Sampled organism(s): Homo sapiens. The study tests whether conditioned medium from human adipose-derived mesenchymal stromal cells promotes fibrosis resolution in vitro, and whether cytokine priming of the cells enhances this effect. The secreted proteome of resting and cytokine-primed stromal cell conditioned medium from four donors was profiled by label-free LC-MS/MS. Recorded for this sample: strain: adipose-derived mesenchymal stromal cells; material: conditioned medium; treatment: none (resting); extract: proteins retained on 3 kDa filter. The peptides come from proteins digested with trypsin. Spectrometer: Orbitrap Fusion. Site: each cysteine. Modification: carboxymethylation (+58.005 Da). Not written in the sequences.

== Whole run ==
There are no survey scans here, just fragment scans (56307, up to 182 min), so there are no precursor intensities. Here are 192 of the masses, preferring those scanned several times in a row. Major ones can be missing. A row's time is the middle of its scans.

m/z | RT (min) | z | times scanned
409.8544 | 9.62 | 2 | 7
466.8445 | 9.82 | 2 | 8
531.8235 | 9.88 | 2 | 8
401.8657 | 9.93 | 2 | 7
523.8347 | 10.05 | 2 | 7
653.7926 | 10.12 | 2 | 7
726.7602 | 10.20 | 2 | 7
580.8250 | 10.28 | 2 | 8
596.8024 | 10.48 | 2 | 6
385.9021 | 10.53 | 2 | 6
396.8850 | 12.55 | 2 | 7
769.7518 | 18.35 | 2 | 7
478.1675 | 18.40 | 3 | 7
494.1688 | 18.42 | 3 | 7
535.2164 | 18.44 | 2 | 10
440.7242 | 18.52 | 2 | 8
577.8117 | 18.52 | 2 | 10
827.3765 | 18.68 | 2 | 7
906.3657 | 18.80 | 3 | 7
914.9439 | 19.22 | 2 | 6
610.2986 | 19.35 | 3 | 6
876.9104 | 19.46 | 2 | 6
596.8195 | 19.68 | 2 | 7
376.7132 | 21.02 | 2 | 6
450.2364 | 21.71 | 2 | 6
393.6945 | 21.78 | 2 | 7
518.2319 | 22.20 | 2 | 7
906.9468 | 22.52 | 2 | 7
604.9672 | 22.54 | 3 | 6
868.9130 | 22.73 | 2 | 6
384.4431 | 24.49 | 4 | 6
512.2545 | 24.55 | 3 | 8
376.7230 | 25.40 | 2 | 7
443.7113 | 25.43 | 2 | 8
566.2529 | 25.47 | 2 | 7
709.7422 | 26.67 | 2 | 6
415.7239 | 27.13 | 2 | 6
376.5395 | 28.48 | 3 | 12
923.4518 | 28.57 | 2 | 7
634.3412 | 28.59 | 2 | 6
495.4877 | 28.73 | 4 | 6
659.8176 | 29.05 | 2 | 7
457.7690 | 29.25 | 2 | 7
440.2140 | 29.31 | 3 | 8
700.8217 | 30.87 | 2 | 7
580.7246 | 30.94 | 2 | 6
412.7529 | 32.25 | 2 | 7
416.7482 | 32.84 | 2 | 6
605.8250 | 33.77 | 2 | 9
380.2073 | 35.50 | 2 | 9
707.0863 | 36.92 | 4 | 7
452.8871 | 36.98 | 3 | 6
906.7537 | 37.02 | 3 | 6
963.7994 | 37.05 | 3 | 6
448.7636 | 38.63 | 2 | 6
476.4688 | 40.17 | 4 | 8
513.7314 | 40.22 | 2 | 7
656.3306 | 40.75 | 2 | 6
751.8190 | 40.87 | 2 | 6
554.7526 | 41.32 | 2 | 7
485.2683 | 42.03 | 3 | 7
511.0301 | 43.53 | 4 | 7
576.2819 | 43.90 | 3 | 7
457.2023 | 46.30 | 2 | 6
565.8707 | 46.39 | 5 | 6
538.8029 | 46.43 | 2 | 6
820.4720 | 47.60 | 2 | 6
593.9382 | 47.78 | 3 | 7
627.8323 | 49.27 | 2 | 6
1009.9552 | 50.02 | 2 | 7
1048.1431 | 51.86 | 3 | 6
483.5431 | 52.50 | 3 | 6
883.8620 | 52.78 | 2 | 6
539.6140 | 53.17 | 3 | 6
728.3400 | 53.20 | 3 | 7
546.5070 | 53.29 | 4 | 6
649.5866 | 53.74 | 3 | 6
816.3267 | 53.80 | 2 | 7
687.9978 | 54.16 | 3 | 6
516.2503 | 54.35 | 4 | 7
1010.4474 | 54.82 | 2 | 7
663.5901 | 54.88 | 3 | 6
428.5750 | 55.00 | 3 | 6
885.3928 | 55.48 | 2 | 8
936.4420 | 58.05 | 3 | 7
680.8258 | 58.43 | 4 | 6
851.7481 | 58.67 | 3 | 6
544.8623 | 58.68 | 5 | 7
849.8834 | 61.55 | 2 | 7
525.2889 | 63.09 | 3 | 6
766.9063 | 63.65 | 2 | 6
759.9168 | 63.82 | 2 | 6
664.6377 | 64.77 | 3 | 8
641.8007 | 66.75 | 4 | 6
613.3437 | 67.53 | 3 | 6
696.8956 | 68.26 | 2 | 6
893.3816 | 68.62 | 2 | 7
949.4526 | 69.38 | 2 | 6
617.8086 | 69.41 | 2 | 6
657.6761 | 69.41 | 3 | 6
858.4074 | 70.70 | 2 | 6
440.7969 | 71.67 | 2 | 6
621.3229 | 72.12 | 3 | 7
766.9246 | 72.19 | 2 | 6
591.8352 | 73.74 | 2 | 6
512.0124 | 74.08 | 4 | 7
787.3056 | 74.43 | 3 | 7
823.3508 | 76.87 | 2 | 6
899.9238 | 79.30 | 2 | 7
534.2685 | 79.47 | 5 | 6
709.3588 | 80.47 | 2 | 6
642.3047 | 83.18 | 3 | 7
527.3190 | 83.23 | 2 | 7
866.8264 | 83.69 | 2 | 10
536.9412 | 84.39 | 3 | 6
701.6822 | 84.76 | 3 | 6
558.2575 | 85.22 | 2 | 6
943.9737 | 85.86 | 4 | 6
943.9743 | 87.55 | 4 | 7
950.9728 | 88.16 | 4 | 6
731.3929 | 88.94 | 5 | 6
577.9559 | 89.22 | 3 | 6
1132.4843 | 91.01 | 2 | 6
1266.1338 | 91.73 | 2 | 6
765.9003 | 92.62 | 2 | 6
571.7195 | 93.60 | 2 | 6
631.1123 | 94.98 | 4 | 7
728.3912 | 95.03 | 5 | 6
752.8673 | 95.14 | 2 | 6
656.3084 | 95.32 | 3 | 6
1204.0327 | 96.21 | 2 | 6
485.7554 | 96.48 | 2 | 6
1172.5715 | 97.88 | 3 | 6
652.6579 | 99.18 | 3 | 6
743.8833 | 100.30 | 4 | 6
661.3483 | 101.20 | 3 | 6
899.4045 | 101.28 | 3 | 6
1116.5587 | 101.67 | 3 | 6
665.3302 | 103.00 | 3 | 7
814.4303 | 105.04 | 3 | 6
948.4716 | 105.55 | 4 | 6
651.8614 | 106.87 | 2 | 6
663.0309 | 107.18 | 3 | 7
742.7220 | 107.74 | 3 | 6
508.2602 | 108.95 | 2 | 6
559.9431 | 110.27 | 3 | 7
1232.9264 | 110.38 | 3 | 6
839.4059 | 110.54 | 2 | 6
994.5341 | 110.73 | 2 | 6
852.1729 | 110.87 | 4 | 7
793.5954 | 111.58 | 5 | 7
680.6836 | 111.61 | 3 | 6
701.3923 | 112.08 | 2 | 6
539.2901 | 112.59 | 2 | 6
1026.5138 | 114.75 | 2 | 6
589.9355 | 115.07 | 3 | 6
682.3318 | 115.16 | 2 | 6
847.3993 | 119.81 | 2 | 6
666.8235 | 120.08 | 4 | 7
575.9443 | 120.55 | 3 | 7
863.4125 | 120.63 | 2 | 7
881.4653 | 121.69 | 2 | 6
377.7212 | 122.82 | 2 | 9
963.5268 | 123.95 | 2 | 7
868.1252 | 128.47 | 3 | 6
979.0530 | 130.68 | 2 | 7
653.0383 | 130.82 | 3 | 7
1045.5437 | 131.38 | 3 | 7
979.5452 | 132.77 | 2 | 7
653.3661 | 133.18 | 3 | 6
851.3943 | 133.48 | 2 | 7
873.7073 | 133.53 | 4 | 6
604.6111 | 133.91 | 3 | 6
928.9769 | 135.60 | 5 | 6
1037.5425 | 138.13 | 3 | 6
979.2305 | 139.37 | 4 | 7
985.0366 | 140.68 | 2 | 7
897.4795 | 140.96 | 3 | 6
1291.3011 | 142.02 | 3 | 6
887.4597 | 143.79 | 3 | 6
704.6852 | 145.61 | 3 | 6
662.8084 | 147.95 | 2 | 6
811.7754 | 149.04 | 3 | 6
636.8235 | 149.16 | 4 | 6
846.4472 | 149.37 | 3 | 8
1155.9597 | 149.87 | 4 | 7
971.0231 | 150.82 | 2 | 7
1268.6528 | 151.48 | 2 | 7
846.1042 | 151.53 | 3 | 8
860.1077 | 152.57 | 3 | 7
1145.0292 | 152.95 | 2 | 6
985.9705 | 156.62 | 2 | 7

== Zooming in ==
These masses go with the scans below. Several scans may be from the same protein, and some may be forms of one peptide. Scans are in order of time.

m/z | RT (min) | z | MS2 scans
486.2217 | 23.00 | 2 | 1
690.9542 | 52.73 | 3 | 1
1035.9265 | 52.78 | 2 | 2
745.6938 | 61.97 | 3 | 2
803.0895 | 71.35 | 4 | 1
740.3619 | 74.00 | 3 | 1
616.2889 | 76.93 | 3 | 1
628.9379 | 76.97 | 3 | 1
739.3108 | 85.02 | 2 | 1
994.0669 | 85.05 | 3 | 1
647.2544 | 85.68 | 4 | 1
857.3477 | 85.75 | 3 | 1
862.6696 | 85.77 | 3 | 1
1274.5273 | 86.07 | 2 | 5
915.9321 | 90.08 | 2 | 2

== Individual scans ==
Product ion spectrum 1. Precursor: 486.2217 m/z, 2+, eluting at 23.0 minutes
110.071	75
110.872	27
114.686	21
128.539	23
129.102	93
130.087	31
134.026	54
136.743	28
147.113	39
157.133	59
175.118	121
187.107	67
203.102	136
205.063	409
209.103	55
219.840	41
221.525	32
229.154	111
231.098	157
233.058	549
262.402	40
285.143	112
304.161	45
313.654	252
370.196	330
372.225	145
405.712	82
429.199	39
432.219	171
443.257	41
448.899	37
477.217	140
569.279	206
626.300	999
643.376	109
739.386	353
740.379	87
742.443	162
Marked peaks:
110.071,immonium H
134.026,a1
175.118,y1
205.063,a2
233.058,b2
285.143,y4 2+
304.161,y2
313.654,y5 2+
370.196,y6 2+
405.712,y7 2+
432.219,y3
477.217,p-H2O 2+
569.279,y4
626.300,y5
739.386,y6
Interpretation: CAIGHQER
How sure: 99%
Other contenders: none in contention
Source protein: Serotransferrin (TF, Q29443, Bos taurus), a common contaminant

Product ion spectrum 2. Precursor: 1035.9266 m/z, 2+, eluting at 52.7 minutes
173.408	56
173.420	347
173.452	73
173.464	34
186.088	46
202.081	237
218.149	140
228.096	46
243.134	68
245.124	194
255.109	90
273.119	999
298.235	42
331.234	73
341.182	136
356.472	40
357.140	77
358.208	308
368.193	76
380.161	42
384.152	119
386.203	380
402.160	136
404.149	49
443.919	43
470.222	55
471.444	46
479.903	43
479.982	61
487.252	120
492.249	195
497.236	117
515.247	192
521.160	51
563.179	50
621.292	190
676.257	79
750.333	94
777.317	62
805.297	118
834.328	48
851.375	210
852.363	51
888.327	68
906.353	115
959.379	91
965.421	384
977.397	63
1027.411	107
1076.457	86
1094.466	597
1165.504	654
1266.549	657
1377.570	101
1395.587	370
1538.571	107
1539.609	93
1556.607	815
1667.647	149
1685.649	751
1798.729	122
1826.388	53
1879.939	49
Marked peaks:
186.088,GGA internal
202.081,b3
218.149,y2
243.134,IE internal
245.124,a4
255.109,b4-H2O
273.119,b4
331.234,y3
358.208,a5
368.193,b5-H2O
386.203,b5
404.149,IEC internal
487.252,a6
492.249,y4
497.236,b6-H2O
515.247,b6
621.292,y5
676.257,b7
750.333,y6
805.297,b8
834.328,y14-H2O 2+
851.375,y7
888.327,b9-H2O
906.353,b9
959.379,b10-H2O
965.421,y8
977.397,b10
1027.411,p-NH3 2+
1076.457,y9-H2O
1094.466,y9
1165.504,y10
1266.549,y11
1377.570,y12-H2O
1395.587,y12
1556.607,y13
1667.647,y14-H2O
1685.649,y14
1798.729,y15
Interpretation: SGGAIECETAENTEECIAK
How sure: 99%
Other contenders: none in contention
Source protein: Serotransferrin (TF, Q29443, Bos taurus), a common contaminant

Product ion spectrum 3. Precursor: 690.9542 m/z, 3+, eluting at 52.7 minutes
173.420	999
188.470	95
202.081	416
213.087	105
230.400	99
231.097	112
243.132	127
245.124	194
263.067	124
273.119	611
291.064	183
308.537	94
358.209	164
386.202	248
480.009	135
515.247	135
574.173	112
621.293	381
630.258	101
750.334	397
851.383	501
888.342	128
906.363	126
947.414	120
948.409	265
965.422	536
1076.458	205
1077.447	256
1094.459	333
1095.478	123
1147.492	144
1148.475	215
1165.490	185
Same neutral mass as scan 2, in a different charge state and at about the same time. Recurring here: that scan's b6, b9, y5, y6, y7, y8, y9 and y10.
Marked peaks:
202.081,b3
213.087,ET-H2O internal
231.097,ET internal
243.132,IE internal
245.124,a4
263.067,EC-CO internal
273.119,b4
291.064,EC internal
358.209,a5
386.202,b5
515.247,b6
621.293,y5
750.334,y6
851.383,y7
888.342,b9-H2O
906.363,b9
947.414,y8-H2O
948.409,y8-NH3
965.422,y8
1076.458,y9-H2O
1077.447,y9-NH3
1094.459,y9
1147.492,y10-H2O
1148.475,y10-NH3
1165.490,y10
Interpretation: SGGAIECETAENTEECIAK
How sure: 99%
Other contenders: none in contention
Source protein: Serotransferrin (TF, Q29443, Bos taurus), a common contaminant

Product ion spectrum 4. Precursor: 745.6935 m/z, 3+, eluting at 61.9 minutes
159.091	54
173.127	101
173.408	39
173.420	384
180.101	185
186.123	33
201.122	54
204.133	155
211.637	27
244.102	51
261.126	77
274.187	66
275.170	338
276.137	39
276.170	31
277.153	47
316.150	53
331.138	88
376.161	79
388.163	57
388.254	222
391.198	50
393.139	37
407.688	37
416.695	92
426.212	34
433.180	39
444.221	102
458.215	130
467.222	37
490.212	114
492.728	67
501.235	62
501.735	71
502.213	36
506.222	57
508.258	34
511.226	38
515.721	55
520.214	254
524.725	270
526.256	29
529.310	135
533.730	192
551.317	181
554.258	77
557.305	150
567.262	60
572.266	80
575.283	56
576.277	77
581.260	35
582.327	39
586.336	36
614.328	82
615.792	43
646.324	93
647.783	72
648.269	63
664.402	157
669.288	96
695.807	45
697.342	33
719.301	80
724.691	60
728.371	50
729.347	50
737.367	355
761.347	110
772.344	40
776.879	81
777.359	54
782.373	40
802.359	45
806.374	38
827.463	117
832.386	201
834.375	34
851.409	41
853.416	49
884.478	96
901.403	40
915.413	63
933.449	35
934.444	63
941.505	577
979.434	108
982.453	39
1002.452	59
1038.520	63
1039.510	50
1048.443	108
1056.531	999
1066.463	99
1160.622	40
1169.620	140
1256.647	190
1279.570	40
Marked peaks:
173.127,SL-CO internal
186.123,y2-H2O
201.122,SL internal
204.133,y2
261.126,b2
275.170,y3
276.137,M(ox)K internal
277.153,YL internal
316.150,SLD internal
388.254,y4
391.198,GGYL internal
393.139,DGGY internal
407.688,b8-H2O 2+
416.695,b8 2+
490.212,b9 2+
524.725,b10-H2O 2+
533.730,b10 2+
551.317,y5
575.283,b5
581.260,b11-H2O 2+
646.324,b6
647.783,b12 2+
664.402,y6
695.807,b14-H2O 2+
729.347,y14-NH3 2+
761.347,b7
827.463,y7
832.386,b8
884.478,y8
915.413,b17-H2O 2+
941.505,y9
1002.452,b10-CH4SO
1038.520,y10-H2O
1039.510,y10-NH3
1048.443,b10-H2O
1056.531,y10
1169.620,y11
1256.647,y12
Interpretation: IM(ox)KGEADAM(ox)SLDGGYLYIAGK
How sure: 99%
Other contenders: none in contention
Source protein: Serotransferrin (TF, Q29443, Bos taurus), a common contaminant

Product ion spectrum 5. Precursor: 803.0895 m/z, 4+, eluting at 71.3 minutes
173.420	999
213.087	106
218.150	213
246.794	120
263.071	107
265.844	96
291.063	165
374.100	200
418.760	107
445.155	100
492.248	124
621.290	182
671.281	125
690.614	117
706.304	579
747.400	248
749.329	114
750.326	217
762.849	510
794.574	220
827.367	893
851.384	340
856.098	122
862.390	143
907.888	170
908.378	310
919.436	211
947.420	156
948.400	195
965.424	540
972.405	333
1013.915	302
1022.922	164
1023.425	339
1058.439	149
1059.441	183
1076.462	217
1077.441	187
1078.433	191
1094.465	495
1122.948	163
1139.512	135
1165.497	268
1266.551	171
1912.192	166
Against scan 3, the neutral mass is about 1138.49 Da heavier. The peaks in common include scan 3's y5, y6, y7, y8, y9 and y10.
Marked peaks:
218.150,y2
263.071,EC-CO internal
291.063,EC internal
492.248,y4
621.290,y5
706.304,b13 2+
750.326,y6
762.849,b14 2+
827.367,b15 2+
851.384,y7
947.420,y8-H2O
948.400,y8-NH3
965.424,y8
972.405,b17 2+
1013.915,b18-H2O 2+
1022.922,b18 2+
1023.425,b18 2+ M+1
1058.439,b19 2+
1076.462,y9-H2O
1077.441,y9-NH3
1094.465,y9
1122.948,b20 2+
1165.497,y10
1266.551,y11
Interpretation: TKCDRWSGFSGGAIECETAENTEECIAK
How sure: 98%
Other contenders: none in contention
Source protein: Serotransferrin (TF, Q29443, Bos taurus), a common contaminant

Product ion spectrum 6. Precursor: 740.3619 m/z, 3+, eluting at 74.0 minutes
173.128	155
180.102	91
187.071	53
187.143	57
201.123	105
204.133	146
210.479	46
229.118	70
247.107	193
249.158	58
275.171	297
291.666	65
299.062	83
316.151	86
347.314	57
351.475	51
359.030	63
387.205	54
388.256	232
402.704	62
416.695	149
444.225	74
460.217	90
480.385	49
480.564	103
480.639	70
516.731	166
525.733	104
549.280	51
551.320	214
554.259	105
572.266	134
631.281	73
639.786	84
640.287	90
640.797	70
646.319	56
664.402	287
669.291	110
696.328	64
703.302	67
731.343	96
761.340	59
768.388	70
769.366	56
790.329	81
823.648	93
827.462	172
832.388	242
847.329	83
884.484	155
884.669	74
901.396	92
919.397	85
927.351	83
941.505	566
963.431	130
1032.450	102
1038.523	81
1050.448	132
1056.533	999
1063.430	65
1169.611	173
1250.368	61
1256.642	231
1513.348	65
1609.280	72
Relative to scan 4, this peptide measures about 15.99 Da lighter. Shared peaks include that scan's y5, y6, y7, y8, y9, y10, y11 and y12. Shifted by that mass, divided by the ion's charge: that scan's b10 2+ to 525.733, b12 2+ to 639.786.
Marked peaks:
173.128,SL-CO internal
187.071,GE internal
201.123,SL internal
204.133,y2
229.118,LD internal
275.171,y3
316.151,SLD internal
388.256,y4
416.695,b8 2+
516.731,b10-H2O 2+
525.733,b10 2+
551.320,y5
631.281,b12-NH3 2+
639.786,b12 2+
640.287,b12 2+ M+1
646.319,b6
664.402,y6
761.340,b7
768.388,b8-CH4SO
827.462,y7
832.388,b8
884.484,y8
941.505,y9
963.431,b9
1032.450,b10-H2O
1038.523,y10-H2O
1050.448,b10
1056.533,y10
1169.611,y11
1256.642,y12
Interpretation: IM(ox)KGEADAMSLDGGYLYIAGK
How sure: 99%
Other contenders: none in contention
Source protein: Serotransferrin (TF, Q29443, Bos taurus), a common contaminant

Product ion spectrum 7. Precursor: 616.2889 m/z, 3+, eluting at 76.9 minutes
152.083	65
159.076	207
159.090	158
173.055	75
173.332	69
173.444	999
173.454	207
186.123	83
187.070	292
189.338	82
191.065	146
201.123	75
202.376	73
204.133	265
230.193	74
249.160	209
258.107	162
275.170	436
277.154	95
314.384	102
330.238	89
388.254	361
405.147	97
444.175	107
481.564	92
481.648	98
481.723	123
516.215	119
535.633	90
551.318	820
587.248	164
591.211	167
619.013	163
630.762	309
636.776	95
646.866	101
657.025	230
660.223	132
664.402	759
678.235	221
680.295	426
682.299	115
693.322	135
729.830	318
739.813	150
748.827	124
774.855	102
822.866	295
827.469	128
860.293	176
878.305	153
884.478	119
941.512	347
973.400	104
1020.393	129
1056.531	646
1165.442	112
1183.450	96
Compared with scan 6, this peptide measures about 372.22 Da lighter. Shared peaks include that scan's y3, y4, y5, y6, y7, y8, y9 and y10. Shifted by that mass: that scan's b9 to 591.211 (b6 here), b10 to 678.235 (b7 here).
Marked peaks:
159.076,a2
173.055,DG internal
186.123,y2-H2O
187.070,b2
201.123,SL internal
204.133,y2
249.160,YL-CO internal
258.107,b3
275.170,y3
277.154,YL internal
388.254,y4
444.175,b5
551.318,y5
591.211,b6
660.223,b7-H2O
664.402,y6
678.235,b7
827.469,y7
884.478,y8
941.512,y9
1020.393,b11
1056.531,y10
1165.442,b12-H2O
1183.450,b12
Interpretation: GEADAM(ox)SLDGGYLYIAGK
How sure: 99%
Other contenders: none in contention
Source protein: Serotransferrin (TF, Q29443, Bos taurus), a common contaminant

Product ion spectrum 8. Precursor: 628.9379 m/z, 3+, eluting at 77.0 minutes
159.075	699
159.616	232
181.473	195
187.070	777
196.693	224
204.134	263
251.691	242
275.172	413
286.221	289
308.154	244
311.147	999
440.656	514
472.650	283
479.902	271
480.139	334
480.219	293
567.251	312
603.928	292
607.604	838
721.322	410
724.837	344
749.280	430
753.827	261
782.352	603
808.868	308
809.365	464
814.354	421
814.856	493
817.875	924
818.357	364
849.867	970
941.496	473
Marked peaks:
159.075,a2
187.070,b2
204.134,y2
275.172,y3
607.604,p-CH4SO 3+
721.322,y13 2+
782.352,y15-CH4SO 2+
814.354,y15 2+
814.856,y15 2+ M+1
817.875,y16-CH4SO 2+
849.867,y16 2+
941.496,y9
Interpretation: GEADAM(ox)SLDGGYLYIAGK with a calcium ion in place of two protons (+37.947 Da) (unlocalised)
How sure: 40%
Other contenders: none in contention
Source protein: Serotransferrin (TF, Q29443, Bos taurus), a common contaminant, if the peptide is right

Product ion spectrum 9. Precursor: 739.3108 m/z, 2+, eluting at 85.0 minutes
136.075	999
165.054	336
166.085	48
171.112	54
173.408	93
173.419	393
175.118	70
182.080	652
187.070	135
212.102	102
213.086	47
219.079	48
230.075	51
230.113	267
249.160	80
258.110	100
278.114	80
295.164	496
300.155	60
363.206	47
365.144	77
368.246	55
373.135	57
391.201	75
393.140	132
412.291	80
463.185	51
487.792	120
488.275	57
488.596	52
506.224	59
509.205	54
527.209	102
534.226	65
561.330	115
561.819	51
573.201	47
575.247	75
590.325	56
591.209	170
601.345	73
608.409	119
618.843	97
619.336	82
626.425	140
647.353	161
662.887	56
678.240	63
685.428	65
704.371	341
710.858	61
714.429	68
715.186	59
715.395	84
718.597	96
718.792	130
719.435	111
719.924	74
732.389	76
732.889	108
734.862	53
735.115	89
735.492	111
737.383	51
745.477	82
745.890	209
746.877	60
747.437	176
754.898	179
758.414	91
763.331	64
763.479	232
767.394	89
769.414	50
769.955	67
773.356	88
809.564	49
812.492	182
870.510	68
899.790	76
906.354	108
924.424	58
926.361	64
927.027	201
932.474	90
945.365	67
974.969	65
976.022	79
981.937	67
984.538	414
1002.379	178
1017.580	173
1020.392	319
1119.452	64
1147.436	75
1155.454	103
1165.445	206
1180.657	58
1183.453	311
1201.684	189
Against scan 7, the neutral mass is about 369.24 Da lighter. Shared peaks include that scan's b2, b3, b6, b7, b11 and b12. Moved by the same mass: that scan's y5 to 182.080 (y1 here), y6 to 295.164 (y2 here).
Marked peaks:
136.075,immonium Y
182.080,y1
187.070,b2
230.075,DGG internal
230.113,a3
258.110,b3
278.114,GGY internal
295.164,y2
373.135,b4
393.140,DGGY internal
463.185,M(ox)SLD internal
527.209,b6-CH4SO
573.201,b6-H2O
591.209,b6
678.240,b7
906.354,b9
945.365,b10-H2O
1002.379,b11-H2O
1020.392,b11
1119.452,b12-CH4SO
1155.454,a12
1165.445,b12-H2O
1183.453,b12
Interpretation: GEADAM(ox)SLDGGYLY
How sure: 99%
Other contenders: none in contention
Source protein: Serotransferrin (TF, Q29443, Bos taurus), a common contaminant

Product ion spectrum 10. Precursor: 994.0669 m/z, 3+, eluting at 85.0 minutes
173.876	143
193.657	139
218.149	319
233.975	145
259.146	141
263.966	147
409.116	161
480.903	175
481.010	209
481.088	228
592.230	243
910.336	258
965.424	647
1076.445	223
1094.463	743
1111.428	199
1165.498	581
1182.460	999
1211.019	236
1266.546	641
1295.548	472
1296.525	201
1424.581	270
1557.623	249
Against scan 5, the neutral mass is about 229.15 Da lighter. Shared peaks include scan 5's y2, y8, y9, y10 and y11.
Marked peaks:
218.149,y2
910.336,b7
965.424,y8
1076.445,y9-H2O
1094.463,y9
1111.428,b10
1165.498,y10
1182.460,b11
1266.546,y11
1295.548,b12
1424.581,b13
Interpretation: CDRWSGFSGGAIECETAENTEECIAK
How sure: 90%
Other contenders: none in contention
Source protein: Serotransferrin (TF, Q29443, Bos taurus), a common contaminant

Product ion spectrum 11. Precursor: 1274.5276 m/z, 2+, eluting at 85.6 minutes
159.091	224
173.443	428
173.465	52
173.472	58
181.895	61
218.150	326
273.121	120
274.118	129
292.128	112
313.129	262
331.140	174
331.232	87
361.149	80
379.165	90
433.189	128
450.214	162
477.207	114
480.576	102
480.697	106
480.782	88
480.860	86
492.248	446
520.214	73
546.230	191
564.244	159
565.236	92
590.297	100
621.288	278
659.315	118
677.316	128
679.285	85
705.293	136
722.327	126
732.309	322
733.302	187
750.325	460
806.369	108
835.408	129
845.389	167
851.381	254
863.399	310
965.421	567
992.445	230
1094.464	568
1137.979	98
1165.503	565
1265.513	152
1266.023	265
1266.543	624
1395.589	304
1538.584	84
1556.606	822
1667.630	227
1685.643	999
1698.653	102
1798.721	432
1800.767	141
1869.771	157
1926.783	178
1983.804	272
Against scan 10, this peptide measures about 432.14 Da lighter. Shared peaks include scan 10's y2, y8, y9, y10 and y11. Shifted by that mass: that scan's b10 to 679.285 (b7 here), b11 to 750.325 (b8 here), b12 to 863.399 (b9 here), b13 to 992.445 (b10 here).
Marked peaks:
159.091,immonium W
218.150,y2
273.121,SGGA internal
274.118,b2
292.128,SGF internal
313.129,b3-H2O
331.140,b3
331.232,y3
492.248,y4
565.236,b5
621.288,y5
679.285,b7
722.327,a8
732.309,b8-H2O
733.302,y6-NH3
750.325,b8
835.408,a9
845.389,b9-H2O
851.381,y7
863.399,b9
965.421,y8
992.445,b10
1094.464,y9
1137.979,y21 2+
1165.503,y10
1265.513,p-H2O 2+
1266.023,p-NH3 2+
1266.543,y11
1395.589,y12
1538.584,y13-H2O
1556.606,y13
1667.630,y14-H2O
1685.643,y14
1798.721,b17
1869.771,y16
1926.783,y17
1983.804,y18
Interpretation: WSGFSGGAIECETAENTEECIAK
How sure: 99%
Other contenders: none in contention
Source protein: Serotransferrin (TF, Q29443, Bos taurus), a common contaminant

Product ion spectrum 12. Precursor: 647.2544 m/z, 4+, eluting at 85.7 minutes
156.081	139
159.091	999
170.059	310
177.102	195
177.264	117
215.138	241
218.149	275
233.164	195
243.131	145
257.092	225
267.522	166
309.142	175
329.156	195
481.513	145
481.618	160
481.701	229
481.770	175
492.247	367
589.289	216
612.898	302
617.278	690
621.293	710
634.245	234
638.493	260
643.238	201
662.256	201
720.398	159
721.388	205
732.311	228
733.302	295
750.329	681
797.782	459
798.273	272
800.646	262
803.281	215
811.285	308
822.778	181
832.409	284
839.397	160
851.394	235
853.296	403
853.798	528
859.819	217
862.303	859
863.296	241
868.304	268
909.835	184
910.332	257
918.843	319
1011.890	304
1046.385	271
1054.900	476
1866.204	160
Marked peaks:
159.091,immonium W
218.149,y2
492.247,y4
621.293,y5
732.311,b8-H2O
733.302,y6-NH3
750.329,b8
797.782,y13 2+
851.394,y7
853.296,y14-H2O 2+
853.798,y14-NH3 2+
862.303,y14 2+
909.835,y15-H2O 2+
910.332,y15-NH3 2+
918.843,y15 2+
1046.385,y19-NH3 2+
1054.900,y19 2+
Interpretation: WSGFSGGAIECETAENTEECIAK and a calcium ion in place of two protons (+37.947 Da), position not fixed by the fragments
How sure: 40%
Other contenders: none in contention
Source protein: Serotransferrin (TF, Q29443, Bos taurus), a common contaminant, if the peptide is right

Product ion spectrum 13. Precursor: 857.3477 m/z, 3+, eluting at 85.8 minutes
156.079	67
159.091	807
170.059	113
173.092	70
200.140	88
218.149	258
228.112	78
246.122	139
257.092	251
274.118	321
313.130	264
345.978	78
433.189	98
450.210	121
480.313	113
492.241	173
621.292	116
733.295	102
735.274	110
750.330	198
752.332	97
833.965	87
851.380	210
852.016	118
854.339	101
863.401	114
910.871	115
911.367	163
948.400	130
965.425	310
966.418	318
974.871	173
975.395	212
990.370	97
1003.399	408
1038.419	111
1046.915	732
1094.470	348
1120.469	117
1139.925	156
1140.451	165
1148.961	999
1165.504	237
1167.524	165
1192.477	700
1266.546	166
Against scan 11, this peptide measures about 21.98 Da heavier. Recurring here: scan 11's y2, y4, y5, y7, y8, y9, y10 and y11. Moved by the same mass, divided by the ion's charge: that scan's y21 2+ to 1148.961.
Marked peaks:
159.091,immonium W
173.092,TA internal
200.140,y2-H2O
218.149,y2
246.122,a2
274.118,b2
313.130,b3-H2O
492.241,y4
621.292,y5
733.295,y6-NH3
750.330,b8
851.380,y7
863.401,b9
910.871,y15 2+
911.367,y15 2+ M+1
948.400,y8-NH3
965.425,y8
1003.399,y18 2+
1038.419,y19-NH3 2+
1046.915,y19 2+
1094.470,y9
1140.451,y21-NH3 2+
1148.961,y21 2+
1165.504,y10
1192.477,y22 2+
1266.546,y11
Interpretation: WSGFSGGAIECETAENTEECIAK plus a sodium ion in place of a proton (+21.982 Da), site not determined
How sure: 90%
Other contenders: none in contention
Source protein: Serotransferrin (TF, Q29443, Bos taurus), a common contaminant

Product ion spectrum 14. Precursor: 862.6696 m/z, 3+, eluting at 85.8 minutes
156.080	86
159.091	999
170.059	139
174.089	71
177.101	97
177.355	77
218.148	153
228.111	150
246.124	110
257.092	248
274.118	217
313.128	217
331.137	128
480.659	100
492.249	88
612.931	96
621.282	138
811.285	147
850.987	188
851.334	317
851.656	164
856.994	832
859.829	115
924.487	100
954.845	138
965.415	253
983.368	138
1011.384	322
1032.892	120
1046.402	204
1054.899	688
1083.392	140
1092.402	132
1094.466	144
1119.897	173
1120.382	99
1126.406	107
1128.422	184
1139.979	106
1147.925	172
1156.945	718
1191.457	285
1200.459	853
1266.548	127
Against scan 11, this peptide measures about 37.95 Da heavier. Recurring here: that scan's b2, b3, y2, y4, y5, y8, y9 and y11. Moved by the same mass, divided by the ion's charge: that scan's y21 2+ to 1156.945.
Marked peaks:
159.091,immonium W
218.148,y2
246.124,a2
274.118,b2
313.128,b3-H2O
331.137,b3
492.249,y4
621.282,y5
856.994,p-NH3 3+
965.415,y8
1011.384,y18 2+
1054.899,y19 2+
1094.466,y9
1128.422,y20 2+
1147.925,y21-H2O 2+
1156.945,y21 2+
1191.457,y22-H2O 2+
1200.459,y22 2+
1266.548,y11
Interpretation: WSGFSGGAIECETAENTEECIAK plus a calcium ion in place of two protons (+37.947 Da), site not determined
How sure: 90%
Other contenders: none in contention
Source protein: Serotransferrin (TF, Q29443, Bos taurus), a common contaminant

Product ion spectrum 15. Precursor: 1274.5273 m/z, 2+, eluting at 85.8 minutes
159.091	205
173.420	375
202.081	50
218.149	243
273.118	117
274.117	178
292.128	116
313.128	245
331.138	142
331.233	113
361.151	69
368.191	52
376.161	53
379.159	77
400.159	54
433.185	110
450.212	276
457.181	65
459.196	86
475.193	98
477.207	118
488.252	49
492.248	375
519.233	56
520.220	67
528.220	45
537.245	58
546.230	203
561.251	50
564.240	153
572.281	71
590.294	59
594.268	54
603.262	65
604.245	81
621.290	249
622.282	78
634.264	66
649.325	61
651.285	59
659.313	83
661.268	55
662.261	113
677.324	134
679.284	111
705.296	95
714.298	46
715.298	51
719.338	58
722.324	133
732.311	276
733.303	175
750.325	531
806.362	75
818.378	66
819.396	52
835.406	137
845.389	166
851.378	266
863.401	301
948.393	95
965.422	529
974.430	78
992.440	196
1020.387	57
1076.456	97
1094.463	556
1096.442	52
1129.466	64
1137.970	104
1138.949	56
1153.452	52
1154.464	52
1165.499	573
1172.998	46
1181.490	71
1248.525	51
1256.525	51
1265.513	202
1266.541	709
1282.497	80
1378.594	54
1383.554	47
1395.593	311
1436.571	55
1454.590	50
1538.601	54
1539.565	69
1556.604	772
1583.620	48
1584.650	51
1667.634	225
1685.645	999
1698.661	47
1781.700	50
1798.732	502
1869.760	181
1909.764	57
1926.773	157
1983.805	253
Same precursor as scan 11 and at about the same time. Shared peaks include that scan's y11, y12, y13, y14, y16, y17, y18 and y21 2+.
Marked peaks:
159.091,immonium W
202.081,SGG internal
218.149,y2
273.118,SGGA internal
274.117,b2
292.128,SGF internal
313.128,b3-H2O
331.138,b3
331.233,y3
379.159,SGFS internal
492.248,y4
604.245,b6-H2O
621.290,y5
651.285,a7
661.268,b7-H2O
679.284,b7
722.324,a8
732.311,b8-H2O
733.303,y6-NH3
750.325,b8
835.406,a9
845.389,b9-H2O
851.378,y7
863.401,b9
948.393,y8-NH3
965.422,y8
974.430,b10-H2O
992.440,b10
1076.456,y9-H2O
1094.463,y9
1129.466,y21-NH3 2+
1137.970,y21 2+
1153.452,b11
1154.464,b11 M+1
1165.499,y10
1181.490,y22 2+
1248.525,y11-H2O
1265.513,p-H2O 2+
1266.541,y11
1282.497,b12
1383.554,b13
1395.593,y12
1436.571,b14-H2O
1454.590,b14
1538.601,y13-H2O
1539.565,y13-NH3
1556.604,y13
1583.620,b15
1667.634,y14-H2O
1685.645,y14
1781.700,b17-NH3
1798.732,b17
1869.760,y16
1909.764,b18-H2O
1926.773,y17
1983.805,y18
Interpretation: WSGFSGGAIECETAENTEECIAK
How sure: 99%
Other contenders: none in contention
Source protein: Serotransferrin (TF, Q29443, Bos taurus), a common contaminant

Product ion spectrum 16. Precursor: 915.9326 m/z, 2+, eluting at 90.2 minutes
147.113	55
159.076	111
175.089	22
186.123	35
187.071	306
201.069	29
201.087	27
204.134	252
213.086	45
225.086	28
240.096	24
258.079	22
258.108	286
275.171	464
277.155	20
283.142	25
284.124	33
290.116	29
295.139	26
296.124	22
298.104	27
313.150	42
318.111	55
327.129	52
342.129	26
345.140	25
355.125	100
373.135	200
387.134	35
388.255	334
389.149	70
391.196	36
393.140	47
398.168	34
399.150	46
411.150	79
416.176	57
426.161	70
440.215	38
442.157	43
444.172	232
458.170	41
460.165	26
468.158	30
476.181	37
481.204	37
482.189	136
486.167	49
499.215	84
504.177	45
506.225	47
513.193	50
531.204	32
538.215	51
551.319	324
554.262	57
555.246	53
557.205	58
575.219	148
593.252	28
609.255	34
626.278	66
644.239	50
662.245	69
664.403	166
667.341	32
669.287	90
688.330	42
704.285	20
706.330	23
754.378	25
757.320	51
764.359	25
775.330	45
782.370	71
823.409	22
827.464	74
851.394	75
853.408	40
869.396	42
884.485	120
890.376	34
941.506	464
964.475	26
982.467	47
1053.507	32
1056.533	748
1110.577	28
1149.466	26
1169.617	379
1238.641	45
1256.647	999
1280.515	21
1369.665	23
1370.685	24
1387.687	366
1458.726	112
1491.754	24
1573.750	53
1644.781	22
Compared with scan 7, this peptide measures about 15.99 Da lighter. Recurring here: that scan's y3, y4, y5, y6, y7, y8, y9 and y10. Shifted by that mass: scan 7's b7 to 662.245.
Marked peaks:
147.113,y1
159.076,a2
186.123,y2-H2O
187.071,b2
201.087,EA internal
204.134,y2
240.096,b3-H2O
258.108,b3
275.171,y3
277.155,YL internal
290.116,AMS internal
318.111,DAM internal
345.140,a4
355.125,b4-H2O
373.135,b4
388.255,y4
389.149,ADAM internal
391.196,GGYL internal
393.140,DGGY internal
416.176,a5
426.161,b5-H2O
440.215,YLY internal
444.172,b5
551.319,y5
557.205,b6-H2O
644.239,b7-H2O
662.245,b7
664.403,y6
757.320,b8-H2O
775.330,b8
827.464,y7
884.485,y8
941.506,y9
1056.533,y10
1169.617,y11
1238.641,y12-H2O
1256.647,y12
1387.687,y13
1458.726,y14
1573.750,y15
1644.781,y16
Interpretation: GEADAMSLDGGYLYIAGK
How sure: 99%
Other contenders: none in contention
Source protein: Serotransferrin (TF, Q29443, Bos taurus), a common contaminant

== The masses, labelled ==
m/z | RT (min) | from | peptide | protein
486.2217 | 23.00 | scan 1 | CAIGHQER | TF of Bos taurus, a contaminant
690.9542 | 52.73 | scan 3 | SGGAIECETAENTEECIAK | TF of Bos taurus, a contaminant
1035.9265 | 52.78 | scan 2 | SGGAIECETAENTEECIAK | TF of Bos taurus, a contaminant
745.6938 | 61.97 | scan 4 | IM(ox)KGEADAM(ox)SLDGGYLYIAGK | TF of Bos taurus, a contaminant
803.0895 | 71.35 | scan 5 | TKCDRWSGFSGGAIECETAENTEECIAK | TF of Bos taurus, a contaminant
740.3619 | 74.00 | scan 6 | IM(ox)KGEADAMSLDGGYLYIAGK | TF of Bos taurus, a contaminant
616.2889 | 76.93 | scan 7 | GEADAM(ox)SLDGGYLYIAGK | TF of Bos taurus, a contaminant
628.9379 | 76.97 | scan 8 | GEADAM(ox)SLDGGYLYIAGK and a calcium ion in place of two protons (+37.947 Da), position not fixed by the fragments (only a guess) | TF of Bos taurus, a contaminant, if the peptide is right
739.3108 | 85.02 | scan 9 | GEADAM(ox)SLDGGYLY | TF of Bos taurus, a contaminant
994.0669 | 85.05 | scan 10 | CDRWSGFSGGAIECETAENTEECIAK | TF of Bos taurus, a contaminant
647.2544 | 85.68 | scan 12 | WSGFSGGAIECETAENTEECIAK, carrying a calcium ion in place of two protons (+37.947 Da) at an undetermined site (only a guess) | TF of Bos taurus, a contaminant, if the peptide is right
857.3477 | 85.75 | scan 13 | WSGFSGGAIECETAENTEECIAK with a sodium ion in place of a proton (+21.982 Da); the site is not settled | TF of Bos taurus, a contaminant
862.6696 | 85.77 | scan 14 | WSGFSGGAIECETAENTEECIAK plus a calcium ion in place of two protons (+37.947 Da), site not determined | TF of Bos taurus, a contaminant
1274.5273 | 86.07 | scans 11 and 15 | WSGFSGGAIECETAENTEECIAK | TF of Bos taurus, a contaminant
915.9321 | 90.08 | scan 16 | GEADAMSLDGGYLYIAGK | TF of Bos taurus, a contaminant

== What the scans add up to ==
- Scans 1, 2, 3, 4, 5, 6, 7, 9, 10, 11, 13, 14, 15 and 16: 8 peptides of Serotransferrin (TF, Q29443, Bos taurus), a common contaminant. These scans cover residues 367-423 of its 704 residues. Scans 8 and 12 may belong here too.